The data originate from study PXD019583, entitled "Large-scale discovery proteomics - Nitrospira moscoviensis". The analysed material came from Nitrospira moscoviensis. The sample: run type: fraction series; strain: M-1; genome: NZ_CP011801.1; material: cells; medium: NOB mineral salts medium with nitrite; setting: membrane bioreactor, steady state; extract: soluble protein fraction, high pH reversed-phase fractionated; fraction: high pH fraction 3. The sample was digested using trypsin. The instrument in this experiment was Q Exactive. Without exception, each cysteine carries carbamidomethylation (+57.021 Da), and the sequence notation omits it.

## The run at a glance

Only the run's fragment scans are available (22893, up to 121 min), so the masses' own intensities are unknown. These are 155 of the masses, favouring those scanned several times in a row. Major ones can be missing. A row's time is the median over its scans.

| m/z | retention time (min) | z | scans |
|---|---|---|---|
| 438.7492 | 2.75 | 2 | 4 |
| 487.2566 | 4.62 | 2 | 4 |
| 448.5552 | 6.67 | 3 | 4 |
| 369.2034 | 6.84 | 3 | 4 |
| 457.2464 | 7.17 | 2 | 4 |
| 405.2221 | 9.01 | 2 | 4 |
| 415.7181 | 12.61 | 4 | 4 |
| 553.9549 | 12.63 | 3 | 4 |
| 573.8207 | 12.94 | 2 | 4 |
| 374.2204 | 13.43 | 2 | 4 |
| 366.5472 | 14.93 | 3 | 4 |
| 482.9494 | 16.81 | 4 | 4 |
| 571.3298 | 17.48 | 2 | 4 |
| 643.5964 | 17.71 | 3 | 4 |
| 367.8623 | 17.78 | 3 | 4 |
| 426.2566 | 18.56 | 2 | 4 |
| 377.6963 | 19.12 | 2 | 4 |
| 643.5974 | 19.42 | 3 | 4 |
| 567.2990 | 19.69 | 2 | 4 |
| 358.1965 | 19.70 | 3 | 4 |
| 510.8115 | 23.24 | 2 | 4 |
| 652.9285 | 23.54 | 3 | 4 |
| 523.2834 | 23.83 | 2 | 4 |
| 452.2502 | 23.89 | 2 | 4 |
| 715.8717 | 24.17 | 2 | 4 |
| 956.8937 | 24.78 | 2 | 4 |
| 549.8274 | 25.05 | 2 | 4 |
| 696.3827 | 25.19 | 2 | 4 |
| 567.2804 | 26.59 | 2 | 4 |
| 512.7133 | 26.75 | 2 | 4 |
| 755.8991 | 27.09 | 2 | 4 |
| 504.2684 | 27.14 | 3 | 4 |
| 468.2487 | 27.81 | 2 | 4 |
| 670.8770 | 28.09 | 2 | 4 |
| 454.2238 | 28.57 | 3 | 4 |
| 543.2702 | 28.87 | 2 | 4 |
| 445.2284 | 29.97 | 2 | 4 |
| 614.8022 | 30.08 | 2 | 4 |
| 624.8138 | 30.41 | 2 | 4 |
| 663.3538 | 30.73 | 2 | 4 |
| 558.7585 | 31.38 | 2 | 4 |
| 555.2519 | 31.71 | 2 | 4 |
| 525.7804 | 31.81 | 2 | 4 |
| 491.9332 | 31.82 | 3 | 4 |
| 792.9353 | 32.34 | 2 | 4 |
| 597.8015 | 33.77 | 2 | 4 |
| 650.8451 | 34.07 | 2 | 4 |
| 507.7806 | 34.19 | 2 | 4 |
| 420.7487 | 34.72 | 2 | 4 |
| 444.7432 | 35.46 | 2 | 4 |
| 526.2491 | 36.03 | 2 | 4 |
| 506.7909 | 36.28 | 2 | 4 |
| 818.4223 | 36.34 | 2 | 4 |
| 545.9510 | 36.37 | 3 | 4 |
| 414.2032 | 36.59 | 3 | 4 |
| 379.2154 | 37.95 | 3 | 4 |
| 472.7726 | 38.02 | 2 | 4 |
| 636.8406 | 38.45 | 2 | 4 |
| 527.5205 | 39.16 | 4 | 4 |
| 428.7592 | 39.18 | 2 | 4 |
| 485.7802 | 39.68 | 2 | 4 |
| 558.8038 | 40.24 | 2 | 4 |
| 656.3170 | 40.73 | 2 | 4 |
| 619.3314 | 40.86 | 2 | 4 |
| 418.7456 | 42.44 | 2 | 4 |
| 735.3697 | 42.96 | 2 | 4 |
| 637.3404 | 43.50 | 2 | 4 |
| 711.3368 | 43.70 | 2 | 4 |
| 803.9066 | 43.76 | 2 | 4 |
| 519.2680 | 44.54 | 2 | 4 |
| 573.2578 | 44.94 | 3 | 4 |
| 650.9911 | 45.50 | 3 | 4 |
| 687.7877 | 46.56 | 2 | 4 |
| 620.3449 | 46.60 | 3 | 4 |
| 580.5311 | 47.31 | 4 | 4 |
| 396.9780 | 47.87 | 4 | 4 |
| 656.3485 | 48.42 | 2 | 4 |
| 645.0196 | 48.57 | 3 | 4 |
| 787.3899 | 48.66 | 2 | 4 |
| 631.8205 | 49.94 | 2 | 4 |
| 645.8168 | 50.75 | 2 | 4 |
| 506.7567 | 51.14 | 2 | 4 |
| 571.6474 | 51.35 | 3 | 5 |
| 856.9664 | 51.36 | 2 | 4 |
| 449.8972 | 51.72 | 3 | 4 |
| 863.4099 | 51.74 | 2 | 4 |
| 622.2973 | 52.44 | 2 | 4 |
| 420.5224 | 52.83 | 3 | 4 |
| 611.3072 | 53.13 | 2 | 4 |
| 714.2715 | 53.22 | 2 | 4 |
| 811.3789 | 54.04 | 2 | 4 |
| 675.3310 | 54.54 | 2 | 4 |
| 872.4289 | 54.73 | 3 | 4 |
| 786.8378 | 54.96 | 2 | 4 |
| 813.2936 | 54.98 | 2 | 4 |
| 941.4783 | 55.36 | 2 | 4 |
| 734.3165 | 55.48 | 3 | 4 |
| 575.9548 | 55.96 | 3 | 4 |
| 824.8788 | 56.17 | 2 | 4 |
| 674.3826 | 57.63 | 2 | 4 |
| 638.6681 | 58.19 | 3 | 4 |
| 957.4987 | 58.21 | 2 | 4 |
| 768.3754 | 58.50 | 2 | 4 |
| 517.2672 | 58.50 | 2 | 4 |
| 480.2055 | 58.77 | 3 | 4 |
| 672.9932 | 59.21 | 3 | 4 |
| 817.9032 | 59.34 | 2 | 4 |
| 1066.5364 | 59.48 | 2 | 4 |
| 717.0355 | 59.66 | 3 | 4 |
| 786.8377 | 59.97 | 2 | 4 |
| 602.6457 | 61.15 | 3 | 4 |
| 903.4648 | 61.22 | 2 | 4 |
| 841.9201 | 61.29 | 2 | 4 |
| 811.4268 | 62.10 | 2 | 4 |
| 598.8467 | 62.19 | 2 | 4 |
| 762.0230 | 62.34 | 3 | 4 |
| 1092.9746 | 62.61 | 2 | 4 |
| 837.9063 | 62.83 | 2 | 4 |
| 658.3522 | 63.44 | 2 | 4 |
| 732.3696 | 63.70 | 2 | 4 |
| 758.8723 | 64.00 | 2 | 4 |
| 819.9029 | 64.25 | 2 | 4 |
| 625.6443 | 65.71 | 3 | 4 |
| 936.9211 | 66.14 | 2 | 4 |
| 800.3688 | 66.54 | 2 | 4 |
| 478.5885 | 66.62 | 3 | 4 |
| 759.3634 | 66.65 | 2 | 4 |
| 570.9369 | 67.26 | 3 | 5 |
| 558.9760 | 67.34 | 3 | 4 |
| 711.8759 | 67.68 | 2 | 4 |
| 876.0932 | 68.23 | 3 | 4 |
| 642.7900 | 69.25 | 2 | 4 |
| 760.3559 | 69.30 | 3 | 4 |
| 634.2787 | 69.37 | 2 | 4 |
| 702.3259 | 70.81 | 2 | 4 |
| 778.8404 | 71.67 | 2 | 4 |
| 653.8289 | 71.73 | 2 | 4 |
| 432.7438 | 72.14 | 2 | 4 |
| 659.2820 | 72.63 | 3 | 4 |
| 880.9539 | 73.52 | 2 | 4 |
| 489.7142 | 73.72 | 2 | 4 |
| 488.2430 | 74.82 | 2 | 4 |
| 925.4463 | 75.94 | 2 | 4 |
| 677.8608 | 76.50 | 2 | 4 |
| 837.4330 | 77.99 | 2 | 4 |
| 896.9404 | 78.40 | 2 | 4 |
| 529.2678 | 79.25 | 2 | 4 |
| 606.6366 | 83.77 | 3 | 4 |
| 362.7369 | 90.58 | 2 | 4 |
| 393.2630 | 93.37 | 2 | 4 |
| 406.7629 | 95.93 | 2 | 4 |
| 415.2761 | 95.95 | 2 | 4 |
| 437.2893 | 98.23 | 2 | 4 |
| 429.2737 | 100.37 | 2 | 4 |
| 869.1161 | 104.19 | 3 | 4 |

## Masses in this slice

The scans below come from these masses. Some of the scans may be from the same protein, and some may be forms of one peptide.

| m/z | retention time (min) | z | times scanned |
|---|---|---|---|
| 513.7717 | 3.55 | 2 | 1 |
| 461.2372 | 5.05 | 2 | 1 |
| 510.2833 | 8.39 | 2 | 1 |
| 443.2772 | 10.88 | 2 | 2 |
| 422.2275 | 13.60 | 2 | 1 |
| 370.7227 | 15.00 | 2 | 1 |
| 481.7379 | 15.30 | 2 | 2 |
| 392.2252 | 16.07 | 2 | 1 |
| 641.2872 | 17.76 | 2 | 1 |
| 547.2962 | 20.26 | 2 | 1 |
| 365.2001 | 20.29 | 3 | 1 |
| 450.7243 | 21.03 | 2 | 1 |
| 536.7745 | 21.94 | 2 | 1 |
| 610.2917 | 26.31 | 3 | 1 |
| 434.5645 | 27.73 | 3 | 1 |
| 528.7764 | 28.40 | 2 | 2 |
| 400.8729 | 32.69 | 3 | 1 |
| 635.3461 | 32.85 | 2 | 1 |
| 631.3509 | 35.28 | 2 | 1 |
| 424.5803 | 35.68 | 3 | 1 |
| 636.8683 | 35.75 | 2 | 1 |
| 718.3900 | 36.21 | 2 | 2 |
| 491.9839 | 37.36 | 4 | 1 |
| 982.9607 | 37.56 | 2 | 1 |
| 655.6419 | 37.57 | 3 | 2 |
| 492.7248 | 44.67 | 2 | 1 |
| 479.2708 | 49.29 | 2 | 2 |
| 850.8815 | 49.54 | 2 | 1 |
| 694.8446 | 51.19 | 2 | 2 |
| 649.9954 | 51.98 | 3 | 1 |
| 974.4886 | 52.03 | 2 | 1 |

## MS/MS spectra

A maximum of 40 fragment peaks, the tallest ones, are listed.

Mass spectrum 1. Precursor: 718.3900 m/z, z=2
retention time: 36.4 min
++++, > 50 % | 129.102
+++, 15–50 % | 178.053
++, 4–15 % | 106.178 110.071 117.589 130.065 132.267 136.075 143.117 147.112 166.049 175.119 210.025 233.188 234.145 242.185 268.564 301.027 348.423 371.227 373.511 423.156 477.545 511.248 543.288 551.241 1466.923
Ion assignments: y1 +K 147.112, y2 +S 234.145, y4 +YN 511.248, b2 +LK 242.185, b3 +E 371.227, y1-18 129.102, imm(Y) 136.075
Hits:
  LKEAQELLYNSK (strong, 90%)

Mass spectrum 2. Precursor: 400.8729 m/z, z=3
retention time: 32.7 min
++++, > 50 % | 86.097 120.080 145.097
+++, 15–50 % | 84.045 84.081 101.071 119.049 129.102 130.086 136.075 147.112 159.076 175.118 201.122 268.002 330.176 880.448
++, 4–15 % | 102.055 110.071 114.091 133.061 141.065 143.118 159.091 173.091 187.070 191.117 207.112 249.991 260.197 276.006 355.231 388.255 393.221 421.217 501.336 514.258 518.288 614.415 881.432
Ion assignments: y1 +K 147.112, y7 880.448, y8(2+) +F 514.258, b2 +TA 173.091, y1-18 129.102, y1-17 130.086, a2 145.097, imm(E-18) 84.045, imm(K-17) 84.081, imm(E) 102.055, imm(F) 120.080
Hits:
  TAFSEDRFVK picked at isotope +1 (moderate, 70%)
  anything else (very weak, 30%)

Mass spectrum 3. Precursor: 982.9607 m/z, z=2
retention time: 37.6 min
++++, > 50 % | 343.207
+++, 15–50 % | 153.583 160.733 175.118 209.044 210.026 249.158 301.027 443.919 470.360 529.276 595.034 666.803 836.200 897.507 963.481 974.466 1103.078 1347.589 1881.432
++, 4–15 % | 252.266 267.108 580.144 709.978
Ion assignments: y1 +R 175.118, y3 +PA 343.207, y5 +AD 529.276, b2 +EH 267.108, y9-18 963.481, precursor-17(2+) 974.466
Hits:
  EHGSQQGFISHIDADPAR (weak, 60%)
  anything else (weak, 40%)

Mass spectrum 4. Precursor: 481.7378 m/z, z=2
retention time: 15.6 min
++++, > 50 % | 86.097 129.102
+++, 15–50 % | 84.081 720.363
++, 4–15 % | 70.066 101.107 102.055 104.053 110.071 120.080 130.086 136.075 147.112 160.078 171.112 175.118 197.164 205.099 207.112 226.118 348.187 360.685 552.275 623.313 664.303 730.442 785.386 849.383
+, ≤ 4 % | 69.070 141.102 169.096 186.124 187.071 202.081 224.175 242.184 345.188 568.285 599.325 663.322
Ion assignments: y1 +R 175.118, y5 663.322, y7 +GE 849.383, b2 +IG 171.112, y5-64 599.325, y7-64 785.386, imm(L/I) 86.097, imm(E) 102.055, imm(M) 104.053
Hits:
  IGENM[Oxidation]NIR (very strong, 99%)
Probable second peptide in the scan: KLPAGFSNK (2+), giving y1 147.112, b2 242.184, y3 348.187, y5 552.275, y6 623.313, y7 720.363

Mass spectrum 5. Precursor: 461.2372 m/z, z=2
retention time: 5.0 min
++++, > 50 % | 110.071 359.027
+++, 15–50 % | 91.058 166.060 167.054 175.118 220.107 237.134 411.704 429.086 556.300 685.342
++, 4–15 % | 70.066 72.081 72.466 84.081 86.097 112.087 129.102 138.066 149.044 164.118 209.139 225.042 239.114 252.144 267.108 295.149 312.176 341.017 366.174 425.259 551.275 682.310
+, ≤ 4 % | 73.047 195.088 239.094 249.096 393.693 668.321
Ion assignments: y1 +R 175.118, y2 +H 312.176, y3 +L 425.259, y4 +M 556.300, y5 +E 685.342, y6(2+) +H 411.704, b2 +VH 237.134, b3 +E 366.174, y2-17 295.149, y5-17 668.321, a2 209.139, int. HE-28 239.114, int. HE-18 249.096, int. HE 267.108, imm(V) 72.081, imm(L/I) 86.097, imm(H) 110.071, imm(R-17) 112.087
Hits:
  VHEMLHR (very strong, 99%)

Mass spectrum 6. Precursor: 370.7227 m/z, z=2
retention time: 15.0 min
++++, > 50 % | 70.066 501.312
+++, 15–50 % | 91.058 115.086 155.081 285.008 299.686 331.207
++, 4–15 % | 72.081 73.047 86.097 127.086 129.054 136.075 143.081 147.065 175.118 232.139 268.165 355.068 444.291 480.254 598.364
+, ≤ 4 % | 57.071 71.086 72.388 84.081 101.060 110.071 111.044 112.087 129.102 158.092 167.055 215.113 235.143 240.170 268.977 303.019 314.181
Ion assignments: y1 +R 175.118, y2 +G 232.139, y3 +V 331.207, y4 +I 444.291, y5 +G 501.312, y6 +P 598.364, y6(2+) 299.686, b2 +AA 143.081, y1-17 158.092, y2-17 215.113, y3-17 314.181, a2 115.086, int. PG-28 127.086, int. PG 155.081, int. PGI 268.165, imm(P) 70.066, imm(V) 72.081, imm(L/I) 86.097, imm(R-17) 112.087
Hits:
  AAPGIVGR (very strong, 99%)

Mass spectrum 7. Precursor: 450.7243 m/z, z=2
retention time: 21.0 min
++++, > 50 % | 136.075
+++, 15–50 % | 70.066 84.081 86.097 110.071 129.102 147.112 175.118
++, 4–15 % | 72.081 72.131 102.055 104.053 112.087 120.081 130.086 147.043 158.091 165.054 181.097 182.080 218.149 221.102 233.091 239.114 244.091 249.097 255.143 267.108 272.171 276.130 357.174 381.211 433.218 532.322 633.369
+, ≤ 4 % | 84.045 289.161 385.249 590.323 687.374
Ion assignments: y1 +K 147.112, y2 +A 218.149, y3 +Y 381.211, y1-18 129.102, y1-17 130.086, int. NEL 357.174, imm(E-18) 84.045, imm(K-17) 84.081, imm(L/I) 86.097, imm(E) 102.055, imm(Y) 136.075
Hits:
  YNELYAK (strong, 95%)

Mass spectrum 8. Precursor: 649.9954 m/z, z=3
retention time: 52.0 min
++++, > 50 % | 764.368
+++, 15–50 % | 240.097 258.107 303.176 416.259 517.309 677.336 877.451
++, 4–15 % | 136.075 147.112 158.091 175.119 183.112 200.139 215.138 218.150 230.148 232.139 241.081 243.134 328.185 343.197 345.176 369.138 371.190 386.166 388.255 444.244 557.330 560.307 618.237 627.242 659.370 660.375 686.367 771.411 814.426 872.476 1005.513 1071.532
Ion assignments: y1 +R 175.119, y2 +G 232.139, y3 +A 303.176, y4 +L 416.259, y5 +T 517.309, y6 +C 677.336, y7 +S 764.368, y8 +I 877.451, y9 +Q 1005.513, b2 +TK 230.148, b3 +D 345.176, b4 +V 444.244, b5 +L 557.330, b6 +E 686.367, b7 +Q 814.426, b9 +EQ 1071.532, y1-17 158.091, int. TL 215.138, int. EQ-18 240.097, int. LE 243.134, int. EQ 258.107, int. DVL 328.185, int. KDV 343.197, int. LEQ 371.190, int. QEQ 386.166
Hits:
  TKDVLEQEQISCTLAGR (very strong, 99%)

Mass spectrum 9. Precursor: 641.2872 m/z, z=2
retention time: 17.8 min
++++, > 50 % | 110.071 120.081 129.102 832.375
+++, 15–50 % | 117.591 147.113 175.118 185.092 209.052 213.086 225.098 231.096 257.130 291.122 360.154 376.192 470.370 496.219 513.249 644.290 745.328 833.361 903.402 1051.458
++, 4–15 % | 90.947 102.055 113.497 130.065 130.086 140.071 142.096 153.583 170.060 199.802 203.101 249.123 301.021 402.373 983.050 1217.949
Ion assignments: y1 +R 175.118, y4 +GSG 376.192, y5 +H 513.249, y6 +M 644.290, y7 +T 745.328, y8 +S 832.375, y9 +A 903.402, b2 +ET 231.096, y5-17 496.219, b2-18 213.086, b3-18 360.154, a1 102.055, a2 203.101, int. TF 249.123, imm(H) 110.071, imm(F) 120.081
Hits:
  ETFASTMHGSGR picked at isotope +1 (very strong, 99%)

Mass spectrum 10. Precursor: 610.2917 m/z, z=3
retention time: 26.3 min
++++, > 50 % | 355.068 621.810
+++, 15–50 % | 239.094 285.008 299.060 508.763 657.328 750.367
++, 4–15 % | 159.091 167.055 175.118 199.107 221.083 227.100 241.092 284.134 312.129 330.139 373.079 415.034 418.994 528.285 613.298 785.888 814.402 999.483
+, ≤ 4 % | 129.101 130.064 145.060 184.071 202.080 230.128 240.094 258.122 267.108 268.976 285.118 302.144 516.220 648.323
Ion assignments: y1 +R 175.118, y5 528.285, y10(2+) 508.763, y12(2+) +PE 621.810, y13(2+) +A 657.328, y14(2+) +W 750.367, y15(2+) +A 785.888, y16(2+) +G 814.402, b3 +GGS 202.080, b5 +GA 330.139, b6 +W 516.220, y10-17 999.483, y12-17(2+) 613.298, y13-18(2+) 648.323, b3-18 184.071, b4-18 241.092, b5-18 312.129, a5 302.144, int. GS 145.060, int. PE-28 199.107, int. PE 227.100, int. AW-28 230.128, int. AW 258.122, imm(W) 159.091
Hits:
  GGSGAWAPESGTSRPNAAR (strong, 90%)

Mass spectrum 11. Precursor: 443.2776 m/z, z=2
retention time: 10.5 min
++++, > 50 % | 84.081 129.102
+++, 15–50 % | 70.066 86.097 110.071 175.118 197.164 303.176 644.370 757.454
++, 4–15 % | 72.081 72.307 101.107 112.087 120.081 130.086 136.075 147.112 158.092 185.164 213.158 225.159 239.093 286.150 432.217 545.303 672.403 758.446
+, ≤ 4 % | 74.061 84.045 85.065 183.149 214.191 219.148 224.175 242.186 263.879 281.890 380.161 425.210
Ion assignments: y1 +R 175.118, y2 +Q 303.176, y3 +E 432.217, y4 +L 545.303, y5 +V 644.370, y6 +I 757.454, b2 +KI 242.186, y1-17 158.092, y2-17 286.150, b2-18 224.175, b2-17 225.159, a1 101.107, a2 214.191, imm(V) 72.081, imm(E-18) 84.045, imm(K-17) 84.081, imm(L/I) 86.097, imm(R-17) 112.087
Hits:
  KIVLEQR (very strong, 99%)

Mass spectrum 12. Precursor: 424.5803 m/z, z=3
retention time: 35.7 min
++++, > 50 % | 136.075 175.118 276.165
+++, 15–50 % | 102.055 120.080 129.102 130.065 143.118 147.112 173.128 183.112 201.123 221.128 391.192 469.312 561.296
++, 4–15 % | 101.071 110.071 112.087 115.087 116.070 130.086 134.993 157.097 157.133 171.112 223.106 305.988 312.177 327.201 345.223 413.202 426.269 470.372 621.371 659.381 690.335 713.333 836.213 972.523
Ion assignments: y1 +R 175.118, y2 +T 276.165, y3 +D 391.192, y5 +GL 561.296, y6 +E 690.335, b5 469.312, b2-17 183.112, imm(E) 102.055, imm(R-17) 112.087
Hits:
  AKVVAIEGLDTR (very strong, 99%)

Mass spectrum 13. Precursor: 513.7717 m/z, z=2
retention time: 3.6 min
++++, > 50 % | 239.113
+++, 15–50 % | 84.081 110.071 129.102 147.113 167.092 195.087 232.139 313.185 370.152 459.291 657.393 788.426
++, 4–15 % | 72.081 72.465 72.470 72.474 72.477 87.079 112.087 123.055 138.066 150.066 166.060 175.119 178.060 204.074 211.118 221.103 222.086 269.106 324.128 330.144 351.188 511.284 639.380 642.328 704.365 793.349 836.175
Ion assignments: nothing assigned
Hits: unknown

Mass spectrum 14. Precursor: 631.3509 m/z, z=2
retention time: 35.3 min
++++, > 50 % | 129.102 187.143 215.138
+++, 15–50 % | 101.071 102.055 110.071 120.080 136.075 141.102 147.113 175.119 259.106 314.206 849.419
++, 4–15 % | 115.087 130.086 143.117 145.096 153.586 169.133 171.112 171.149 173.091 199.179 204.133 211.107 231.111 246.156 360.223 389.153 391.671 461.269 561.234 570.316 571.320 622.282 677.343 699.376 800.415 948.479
Ion assignments: y1 +K 147.113, y2 +G 204.133, y4 +GV 360.223, y5 +T 461.269, y7 +TD 677.343, b2 +TI 215.138, b3 +V 314.206, y1-18 129.102, y1-17 130.086, a2 187.143
Hits:
  TIVVTATDTGVGK (very strong, 99%)

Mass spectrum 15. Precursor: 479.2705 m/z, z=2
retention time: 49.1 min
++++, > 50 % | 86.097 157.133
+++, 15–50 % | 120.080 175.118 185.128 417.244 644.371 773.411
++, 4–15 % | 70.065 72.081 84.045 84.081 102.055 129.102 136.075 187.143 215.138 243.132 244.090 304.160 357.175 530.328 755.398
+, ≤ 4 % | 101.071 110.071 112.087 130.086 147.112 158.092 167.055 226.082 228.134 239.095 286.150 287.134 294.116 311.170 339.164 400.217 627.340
Ion assignments: y1 +R 175.118, y2 +E 304.160, y3 +L 417.244, y4 +L 530.328, y5 +N 644.371, y6 +E 773.411, b2 +AL 185.128, y1-17 158.092, y2-18 286.150, y2-17 287.134, y3-17 400.217, y5-17 627.340, y6-18 755.398, a2 157.133, int. LE-28 215.138, int. EN-18 226.082, int. NL 228.134, int. LE 243.132, int. EN 244.090, int. LEN-18 339.164, int. LEN 357.175, imm(E-18) 84.045, imm(L/I) 86.097, imm(E) 102.055, imm(R-17) 112.087
Hits:
  ALENLLER (very strong, 99%)

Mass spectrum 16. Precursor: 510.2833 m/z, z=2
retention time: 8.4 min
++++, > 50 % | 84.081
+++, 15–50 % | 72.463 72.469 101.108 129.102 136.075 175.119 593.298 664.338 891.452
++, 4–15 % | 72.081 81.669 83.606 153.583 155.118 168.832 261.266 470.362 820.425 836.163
Ion assignments: y1 +R 175.119, y5 593.298, y6 +A 664.338, y8 +GV 820.425, y9 +A 891.452, a1 101.108, imm(V) 72.081, imm(K-17) 84.081, imm(Y) 136.075
Hits:
  KAGVAPYGTR (very strong, 99%)

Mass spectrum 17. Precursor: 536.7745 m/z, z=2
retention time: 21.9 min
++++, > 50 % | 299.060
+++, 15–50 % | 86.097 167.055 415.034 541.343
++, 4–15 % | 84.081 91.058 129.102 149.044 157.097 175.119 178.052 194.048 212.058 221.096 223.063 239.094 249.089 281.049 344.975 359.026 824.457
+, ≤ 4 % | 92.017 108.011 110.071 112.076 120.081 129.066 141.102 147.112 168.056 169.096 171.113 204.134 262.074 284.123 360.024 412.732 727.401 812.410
Ion assignments: y1 +R 175.119, y5 541.343, y7 +AD 727.401, y8 +P 824.457, y8(2+) 412.732, b2 +M[Oxidation]T 249.089, a2 221.096
Hits:
  M[Oxidation]TPADPAVVR (strong, 90%)

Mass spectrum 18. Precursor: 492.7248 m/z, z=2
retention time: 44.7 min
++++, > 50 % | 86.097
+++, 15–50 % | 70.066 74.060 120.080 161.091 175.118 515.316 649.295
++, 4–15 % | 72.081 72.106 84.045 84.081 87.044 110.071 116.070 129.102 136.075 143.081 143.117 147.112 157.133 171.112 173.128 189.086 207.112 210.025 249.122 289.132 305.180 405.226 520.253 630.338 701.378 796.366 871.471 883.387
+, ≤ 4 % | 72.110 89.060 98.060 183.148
Ion assignments: y1 +R 175.118, y3 +VM 405.226, y4 +D 520.253, y5 +E 649.295, y6 +F 796.366, y7 +S 883.387, b2 +TS 189.086, y2-17 289.132, a1 74.060, a2 161.091, imm(V) 72.081, imm(E-18) 84.045, imm(F) 120.080
Hits:
  TSFEDVMR (very strong, 99%)

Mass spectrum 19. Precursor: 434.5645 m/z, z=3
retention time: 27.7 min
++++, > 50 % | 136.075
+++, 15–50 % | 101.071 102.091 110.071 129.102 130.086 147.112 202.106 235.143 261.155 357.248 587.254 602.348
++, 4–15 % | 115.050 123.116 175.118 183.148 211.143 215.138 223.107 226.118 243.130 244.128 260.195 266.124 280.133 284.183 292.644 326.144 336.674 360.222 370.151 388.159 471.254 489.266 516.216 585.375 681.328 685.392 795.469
Ion assignments: y1 +K 147.112, y2 +N 261.155, y3 +V 360.222, y4 +E 489.266, y5 +L 602.348, b3 +SYH 388.159, b4 +Q 516.216, b5 +A 587.254, y1-18 129.102, y1-17 130.086, y2-17 244.128, y4-18 471.254, b3-18 370.151, a2 223.107, int. HQ 266.124, imm(Q) 101.071, imm(H) 110.071, imm(Y) 136.075
Hits:
  SYHQAILEVNK (very strong, 99%)

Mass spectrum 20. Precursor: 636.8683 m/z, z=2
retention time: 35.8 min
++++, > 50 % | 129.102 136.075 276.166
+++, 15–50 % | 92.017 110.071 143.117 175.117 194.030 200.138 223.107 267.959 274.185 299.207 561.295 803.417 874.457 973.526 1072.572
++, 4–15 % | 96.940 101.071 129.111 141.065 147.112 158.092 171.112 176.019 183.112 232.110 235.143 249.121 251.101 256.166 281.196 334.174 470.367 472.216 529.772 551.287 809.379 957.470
Ion assignments: y1 +R 175.117, y2 +T 276.166, y5 +GLD 561.295, y7 +IE 803.417, y8 +A 874.457, y9 +V 973.526, b2 +AK 200.138, b3 +V 299.207, y1-17 158.092, b2-17 183.112, b3-18 281.196
Hits:
  AKVVAIEGLDTR picked at isotope +1 (very strong, 99%)

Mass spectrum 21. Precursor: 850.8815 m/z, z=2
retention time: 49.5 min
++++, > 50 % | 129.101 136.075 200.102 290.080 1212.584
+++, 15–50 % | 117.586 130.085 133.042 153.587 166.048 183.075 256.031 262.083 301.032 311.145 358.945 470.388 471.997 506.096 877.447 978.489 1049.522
Ion assignments: y8 877.447, y9 +T 978.489, y10 +A 1049.522, y11 +Y 1212.584, b2 +AQ 200.102, y1-18 129.101, y1-17 130.085, b2-17 183.075, int. CE-28 262.083, int. CE 290.080, imm(C(cam)) 133.042, imm(Y) 136.075
Hits:
  AQCEYATQDALATMK (strong, 90%)

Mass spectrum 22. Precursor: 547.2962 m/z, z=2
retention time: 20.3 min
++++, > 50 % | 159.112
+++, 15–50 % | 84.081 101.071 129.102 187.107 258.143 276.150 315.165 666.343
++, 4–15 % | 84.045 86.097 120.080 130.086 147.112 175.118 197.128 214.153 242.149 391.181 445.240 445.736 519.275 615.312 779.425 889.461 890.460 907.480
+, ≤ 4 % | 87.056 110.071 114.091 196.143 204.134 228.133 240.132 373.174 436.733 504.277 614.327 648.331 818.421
Ion assignments: y1 +K 147.112, y3 +DE 391.181, y4 +K 519.275, y5 +F 666.343, y6 +I 779.425, y7 +Q 907.480, b2 +SV 187.107, b3 +Q 315.165, y1-18 129.102, y1-17 130.086, y2-18 258.143, y3-18 373.174, y5-18 648.331, y7-17 890.460, y7-18(2+) 445.240, y7-17(2+) 445.736, a2 159.112, int. QI-28 214.153, int. VQ 228.133, int. QI 242.149, int. IFKD 504.277, imm(E-18) 84.045, imm(K-17) 84.081, imm(L/I) 86.097, imm(Q) 101.071, imm(F) 120.080
Hits:
  SVQIFKDEK (very strong, 99%)

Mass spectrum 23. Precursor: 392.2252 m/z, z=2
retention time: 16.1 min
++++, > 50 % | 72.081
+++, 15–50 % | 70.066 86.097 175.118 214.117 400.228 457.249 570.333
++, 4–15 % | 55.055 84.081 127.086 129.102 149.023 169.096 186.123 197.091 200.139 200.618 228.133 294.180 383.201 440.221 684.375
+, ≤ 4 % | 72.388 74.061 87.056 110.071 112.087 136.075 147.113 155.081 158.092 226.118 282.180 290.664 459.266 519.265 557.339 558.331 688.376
Ion assignments: y1 +R 175.118, y4 +PGA 400.228, y4(2+) 200.618, y5 +G 457.249, y6 +I 570.333, y7 +N 684.375, b2 +VN 214.117, y1-17 158.092, y4-17 383.201, y5-17 440.221, b2-17 197.091, a2 186.123, int. GP-28 127.086, int. GP 155.081, int. NI-28 200.139, int. PGA 226.118, int. NI 228.133, imm(P) 70.066, imm(V) 72.081, imm(L/I) 86.097, imm(N) 87.056, imm(R-17) 112.087
Hits:
  VNIGPGAR (very strong, 99%)

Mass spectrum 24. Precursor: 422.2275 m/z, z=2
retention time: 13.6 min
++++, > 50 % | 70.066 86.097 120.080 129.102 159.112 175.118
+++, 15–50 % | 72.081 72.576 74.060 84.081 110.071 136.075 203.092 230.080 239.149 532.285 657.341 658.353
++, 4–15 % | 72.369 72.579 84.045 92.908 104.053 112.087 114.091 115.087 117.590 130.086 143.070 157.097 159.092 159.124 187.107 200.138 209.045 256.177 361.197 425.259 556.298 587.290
Ion assignments: y1 +R 175.118, y3 +HL 425.259, y4 +M 556.298, y5 +T 657.341, b2 +SV 187.107, a2 159.112, imm(V) 72.081, imm(T) 74.060, imm(L/I) 86.097, imm(M) 104.053, imm(H) 110.071, imm(R-17) 112.087
Hits:
  SVTMHLR (strong, 95%)

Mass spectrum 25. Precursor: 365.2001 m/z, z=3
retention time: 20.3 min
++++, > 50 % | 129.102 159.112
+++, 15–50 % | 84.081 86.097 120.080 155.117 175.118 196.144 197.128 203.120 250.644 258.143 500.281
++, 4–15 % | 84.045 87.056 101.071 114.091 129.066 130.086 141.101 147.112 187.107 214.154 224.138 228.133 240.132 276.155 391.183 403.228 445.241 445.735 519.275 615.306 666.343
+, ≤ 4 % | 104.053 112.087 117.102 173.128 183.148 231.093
Same neutral mass as scan 22, in a different charge state and at about the same time. Shared peaks include that scan's b2, y1, y3, y4 and y5.
Ion assignments: y1 +K 147.112, y2 +E 276.155, y3 +D 391.183, y4 +K 519.275, y5 +F 666.343, b2 +SV 187.107, y1-18 129.102, y1-17 130.086, y2-18 258.143, y7-18(2+) 445.241, y7-17(2+) 445.735, a2 159.112, int. VQ 228.133, imm(E-18) 84.045, imm(K-17) 84.081, imm(L/I) 86.097, imm(Q) 101.071, imm(F) 120.080
Hits:
  SVQIFKDEK (very strong, 99%)

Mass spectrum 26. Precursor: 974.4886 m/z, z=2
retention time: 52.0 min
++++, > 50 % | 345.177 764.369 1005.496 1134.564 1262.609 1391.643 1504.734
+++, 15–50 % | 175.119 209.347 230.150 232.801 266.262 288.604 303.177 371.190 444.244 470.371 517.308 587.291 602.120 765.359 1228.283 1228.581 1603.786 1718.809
Same neutral mass as scan 8, at another charge and at about the same time. Shared peaks include that scan's b2, b3, b4, y1, y3, y5, y7 and y9.
Ion assignments: y1 +R 175.119, y3 +AG 303.177, y5 +TL 517.308, y7 +SC 764.369, y9 +QI 1005.496, y10 +E 1134.564, y11 +Q 1262.609, y12 +E 1391.643, y13 +L 1504.734, y14 +V 1603.786, y15 +D 1718.809, b2 +TK 230.150, b3 +D 345.177, b4 +V 444.244, int. LEQ 371.190
Hits:
  TKDVLEQEQISCTLAGR (very strong, 99%)

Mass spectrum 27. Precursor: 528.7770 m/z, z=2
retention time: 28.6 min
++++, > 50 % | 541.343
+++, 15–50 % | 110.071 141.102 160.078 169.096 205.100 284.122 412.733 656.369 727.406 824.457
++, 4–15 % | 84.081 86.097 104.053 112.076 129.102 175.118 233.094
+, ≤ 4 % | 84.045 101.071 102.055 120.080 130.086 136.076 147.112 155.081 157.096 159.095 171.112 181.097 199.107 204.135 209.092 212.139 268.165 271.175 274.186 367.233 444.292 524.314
Relative to scan 17, this peptide measures about 15.99 Da lighter. Shared peaks include that scan's y1, y5, y7, y8 and y8(2+). Shifted by that mass: scan 17's b2 to 233.094.
Ion assignments: y1 +R 175.118, y2 +V 274.186, y4 +AV 444.292, y5 +P 541.343, y5(2+) 271.175, y6 +D 656.369, y7 +A 727.406, y8 +P 824.457, y8(2+) 412.733, b2 +MT 233.094, y5-17 524.314, a2 205.100, int. PA-28 141.102, int. PA 169.096, int. AV 171.112, int. TP-18 181.097, int. TP 199.107, int. PAV 268.165, int. PAD 284.122, int. PAVV 367.233, imm(M) 104.053
Hits:
  MTPADPAVVR (very strong, 99%)

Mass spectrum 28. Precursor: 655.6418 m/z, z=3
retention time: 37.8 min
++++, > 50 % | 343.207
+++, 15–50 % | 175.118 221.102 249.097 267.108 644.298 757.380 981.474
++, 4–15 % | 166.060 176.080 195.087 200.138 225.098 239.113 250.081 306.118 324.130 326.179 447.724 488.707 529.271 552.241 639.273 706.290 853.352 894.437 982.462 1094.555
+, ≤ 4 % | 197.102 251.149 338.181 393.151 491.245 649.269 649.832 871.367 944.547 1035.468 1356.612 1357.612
Ion assignments: y1 +R 175.118, y3 +PA 343.207, y5 +AD 529.271, y6 +D 644.298, y7 +I 757.380, y8 +H 894.437, y8(2+) 447.724, y9 +S 981.474, y10 +I 1094.555, y12(2+) +GF 649.832, b2 +EH 267.108, b3 +G 324.130, b8 871.367, y3-17 326.179, b2-18 249.097, b3-18 306.118, b4-18 393.151, b6-18 649.269, b7-18 706.290, b8-18 853.352, a2 239.113, int. HG 195.087, int. SH-28 197.102, int. SH 225.098, int. HI 251.149, int. ISH 338.181
Hits:
  EHGSQQGFISHIDADPAR (very strong, 99%)

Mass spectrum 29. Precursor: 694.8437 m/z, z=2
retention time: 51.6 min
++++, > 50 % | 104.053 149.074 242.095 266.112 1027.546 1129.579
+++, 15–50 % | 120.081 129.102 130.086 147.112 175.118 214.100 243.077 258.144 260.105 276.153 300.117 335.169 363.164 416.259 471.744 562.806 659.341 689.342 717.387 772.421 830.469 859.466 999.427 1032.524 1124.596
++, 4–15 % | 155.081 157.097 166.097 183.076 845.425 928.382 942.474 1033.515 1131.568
Ion assignments: y1 +R 175.118, y3 +QI 416.259, y6 +SVD 717.387, y7 +I 830.469, y9 +SD 1032.524, y10 +P 1129.579, b2 +MQ 260.105, b2-18 242.095, b2-17 243.077, int. PSD 300.117, imm(M) 104.053
Hits:
  MQPSDISVDQIR (very strong, 99%)

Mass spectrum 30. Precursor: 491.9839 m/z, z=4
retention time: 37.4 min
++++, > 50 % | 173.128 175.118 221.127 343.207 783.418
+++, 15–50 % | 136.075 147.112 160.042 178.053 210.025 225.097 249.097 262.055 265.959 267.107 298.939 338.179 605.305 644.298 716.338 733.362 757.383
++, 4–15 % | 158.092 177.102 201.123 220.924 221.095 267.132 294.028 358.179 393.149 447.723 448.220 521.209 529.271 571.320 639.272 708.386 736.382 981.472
The same neutral mass as scan 28, in a different charge state and at about the same time. Recurring here: that scan's b2, y1, y3, y5, y6, y7, y8(2+) and y9.
Ion assignments: y1 +R 175.118, y3 +PA 343.207, y5 +AD 529.271, y6 +D 644.298, y7 +I 757.383, y8(2+) +H 447.723, y9 +S 981.472, b2 +EH 267.107, y1-17 158.092, b2-18 249.097, b4-18 393.149, b5-18 521.209, int. ISH 338.179
Hits:
  EHGSQQGFISHIDADPAR (strong, 90%)

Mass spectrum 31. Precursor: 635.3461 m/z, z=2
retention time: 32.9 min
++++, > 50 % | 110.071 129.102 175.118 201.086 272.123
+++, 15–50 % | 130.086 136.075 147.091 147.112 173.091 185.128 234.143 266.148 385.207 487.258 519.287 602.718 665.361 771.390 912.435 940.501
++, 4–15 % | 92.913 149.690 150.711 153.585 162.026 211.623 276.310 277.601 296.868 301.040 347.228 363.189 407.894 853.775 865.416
Ion assignments: y1 +K 147.112, y2 +S 234.143, y3 +L 347.228, y7 771.390, b2 +AE 201.086, b3 +A 272.123, b4 +L 385.207, y1-18 129.102, y1-17 130.086, a2 173.091, int. AL 185.128, imm(H) 110.071
Hits:
  AEALLHETGLSK picked at isotope +1 (very strong, 99%)

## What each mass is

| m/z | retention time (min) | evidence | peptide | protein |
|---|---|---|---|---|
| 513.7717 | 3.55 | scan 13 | no label | - |
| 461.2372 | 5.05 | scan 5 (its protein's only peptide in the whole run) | VHEMLHR | Nitrogen regulatory protein P-II (A0A0K2GGY9) (rests on one peptide) |
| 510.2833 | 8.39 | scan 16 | KAGVAPYGTR | lysU |
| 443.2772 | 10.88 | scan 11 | KIVLEQR | rnhC |
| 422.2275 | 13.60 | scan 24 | SVTMHLR | Uncharacterized protein (A0A0K2GB61) |
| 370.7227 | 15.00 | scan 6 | AAPGIVGR | carA |
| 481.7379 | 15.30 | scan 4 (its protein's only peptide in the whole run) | IGENM[Oxidation]NIR | tsf (rests on one peptide) |
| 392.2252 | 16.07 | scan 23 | VNIGPGAR | Uncharacterized protein (A0A0K2GB61) |
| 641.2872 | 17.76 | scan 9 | ETFASTMHGSGR picked at isotope +1 | rtcB |
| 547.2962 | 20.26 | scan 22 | SVQIFKDEK | HlyC/CorC family transporter (A0A0K2GCM9) |
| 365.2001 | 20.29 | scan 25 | SVQIFKDEK | HlyC/CorC family transporter (A0A0K2GCM9) |
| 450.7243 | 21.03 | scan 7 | YNELYAK | rnhC |
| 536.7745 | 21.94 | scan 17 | M[Oxidation]TPADPAVVR | DUF86 domain-containing protein (A0A0K2GEW4) |
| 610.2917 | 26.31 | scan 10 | GGSGAWAPESGTSRPNAAR | carA |
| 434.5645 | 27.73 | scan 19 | SYHQAILEVNK | lysU |
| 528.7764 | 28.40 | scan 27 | MTPADPAVVR | DUF86 domain-containing protein (A0A0K2GEW4) |
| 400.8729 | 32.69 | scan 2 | TAFSEDRFVK picked at isotope +1 (uncertain) | Uncharacterized protein (A0A0K2GB61), if the peptide is right |
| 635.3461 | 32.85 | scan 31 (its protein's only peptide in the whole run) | AEALLHETGLSK picked at isotope +1 | Oxygen sensor histidine kinase NreB (A0A0K2GES5) (rests on one peptide) |
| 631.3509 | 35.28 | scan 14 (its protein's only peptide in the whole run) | TIVVTATDTGVGK | bioD (rests on one peptide) |
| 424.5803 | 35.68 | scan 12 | AKVVAIEGLDTR | carA |
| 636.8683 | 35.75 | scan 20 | AKVVAIEGLDTR picked at isotope +1 | carA |
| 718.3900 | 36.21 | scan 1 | LKEAQELLYNSK | HlyC/CorC family transporter (A0A0K2GCM9) |
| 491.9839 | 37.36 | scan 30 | EHGSQQGFISHIDADPAR | carA |
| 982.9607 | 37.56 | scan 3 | EHGSQQGFISHIDADPAR (uncertain) | carA, if the peptide is right |
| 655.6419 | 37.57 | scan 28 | EHGSQQGFISHIDADPAR | carA |
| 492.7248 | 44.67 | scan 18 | TSFEDVMR | rtcB |
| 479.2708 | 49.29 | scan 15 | ALENLLER | rnhC |
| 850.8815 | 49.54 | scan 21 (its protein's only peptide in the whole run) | AQCEYATQDALATMK | htpX (rests on one peptide) |
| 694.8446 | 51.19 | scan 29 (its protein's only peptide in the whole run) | MQPSDISVDQIR | Polymerase beta nucleotidyltransferase domain-containing protein (A0A0K2GDX1) (rests on one peptide) |
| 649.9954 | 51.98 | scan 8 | TKDVLEQEQISCTLAGR | lysU |
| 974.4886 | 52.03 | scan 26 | TKDVLEQEQISCTLAGR | lysU |

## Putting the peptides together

- Scans 1, 22 and 25: 2 peptides of HlyC/CorC family transporter (NITMOv2_2300, A0A0K2GCM9). These scans cover residues 218-229 and 404-412 of its 424 residues.
- Scans 6, 10, 12, 20, 28 and 30: 4 peptides of Carbamoyl phosphate synthase small chain (carA, A0A0K2GGG2). These scans cover residues 104-115, 123-140, 147-154 and 170-188 of its 392 residues. Scan 3 may belong here too.
- Scans 7, 11 and 15: 3 peptides of Ribonuclease (rnhC, A0A0K2G8L7). These scans cover residues 75-81, 96-103 and 131-137 of its 217 residues.
- Scans 8, 16, 19 and 26: 3 peptides of Lysine--tRNA ligase (lysU, A0A0K2GCL3). These scans cover residues 20-29, 47-63 and 317-327 of its 494 residues.
- Scans 9 and 18: 2 peptides of tRNA-splicing ligase RtcB (rtcB, A0A0K2GFB1). These scans cover residues 146-153 and 399-410 of its 483 residues.
- Scans 23 and 24: 2 peptides of Uncharacterized protein (NITMOv2_1400, A0A0K2GB61). These scans cover residues 54-61 and 91-97 of its 109 residues. Scan 2 may belong here too.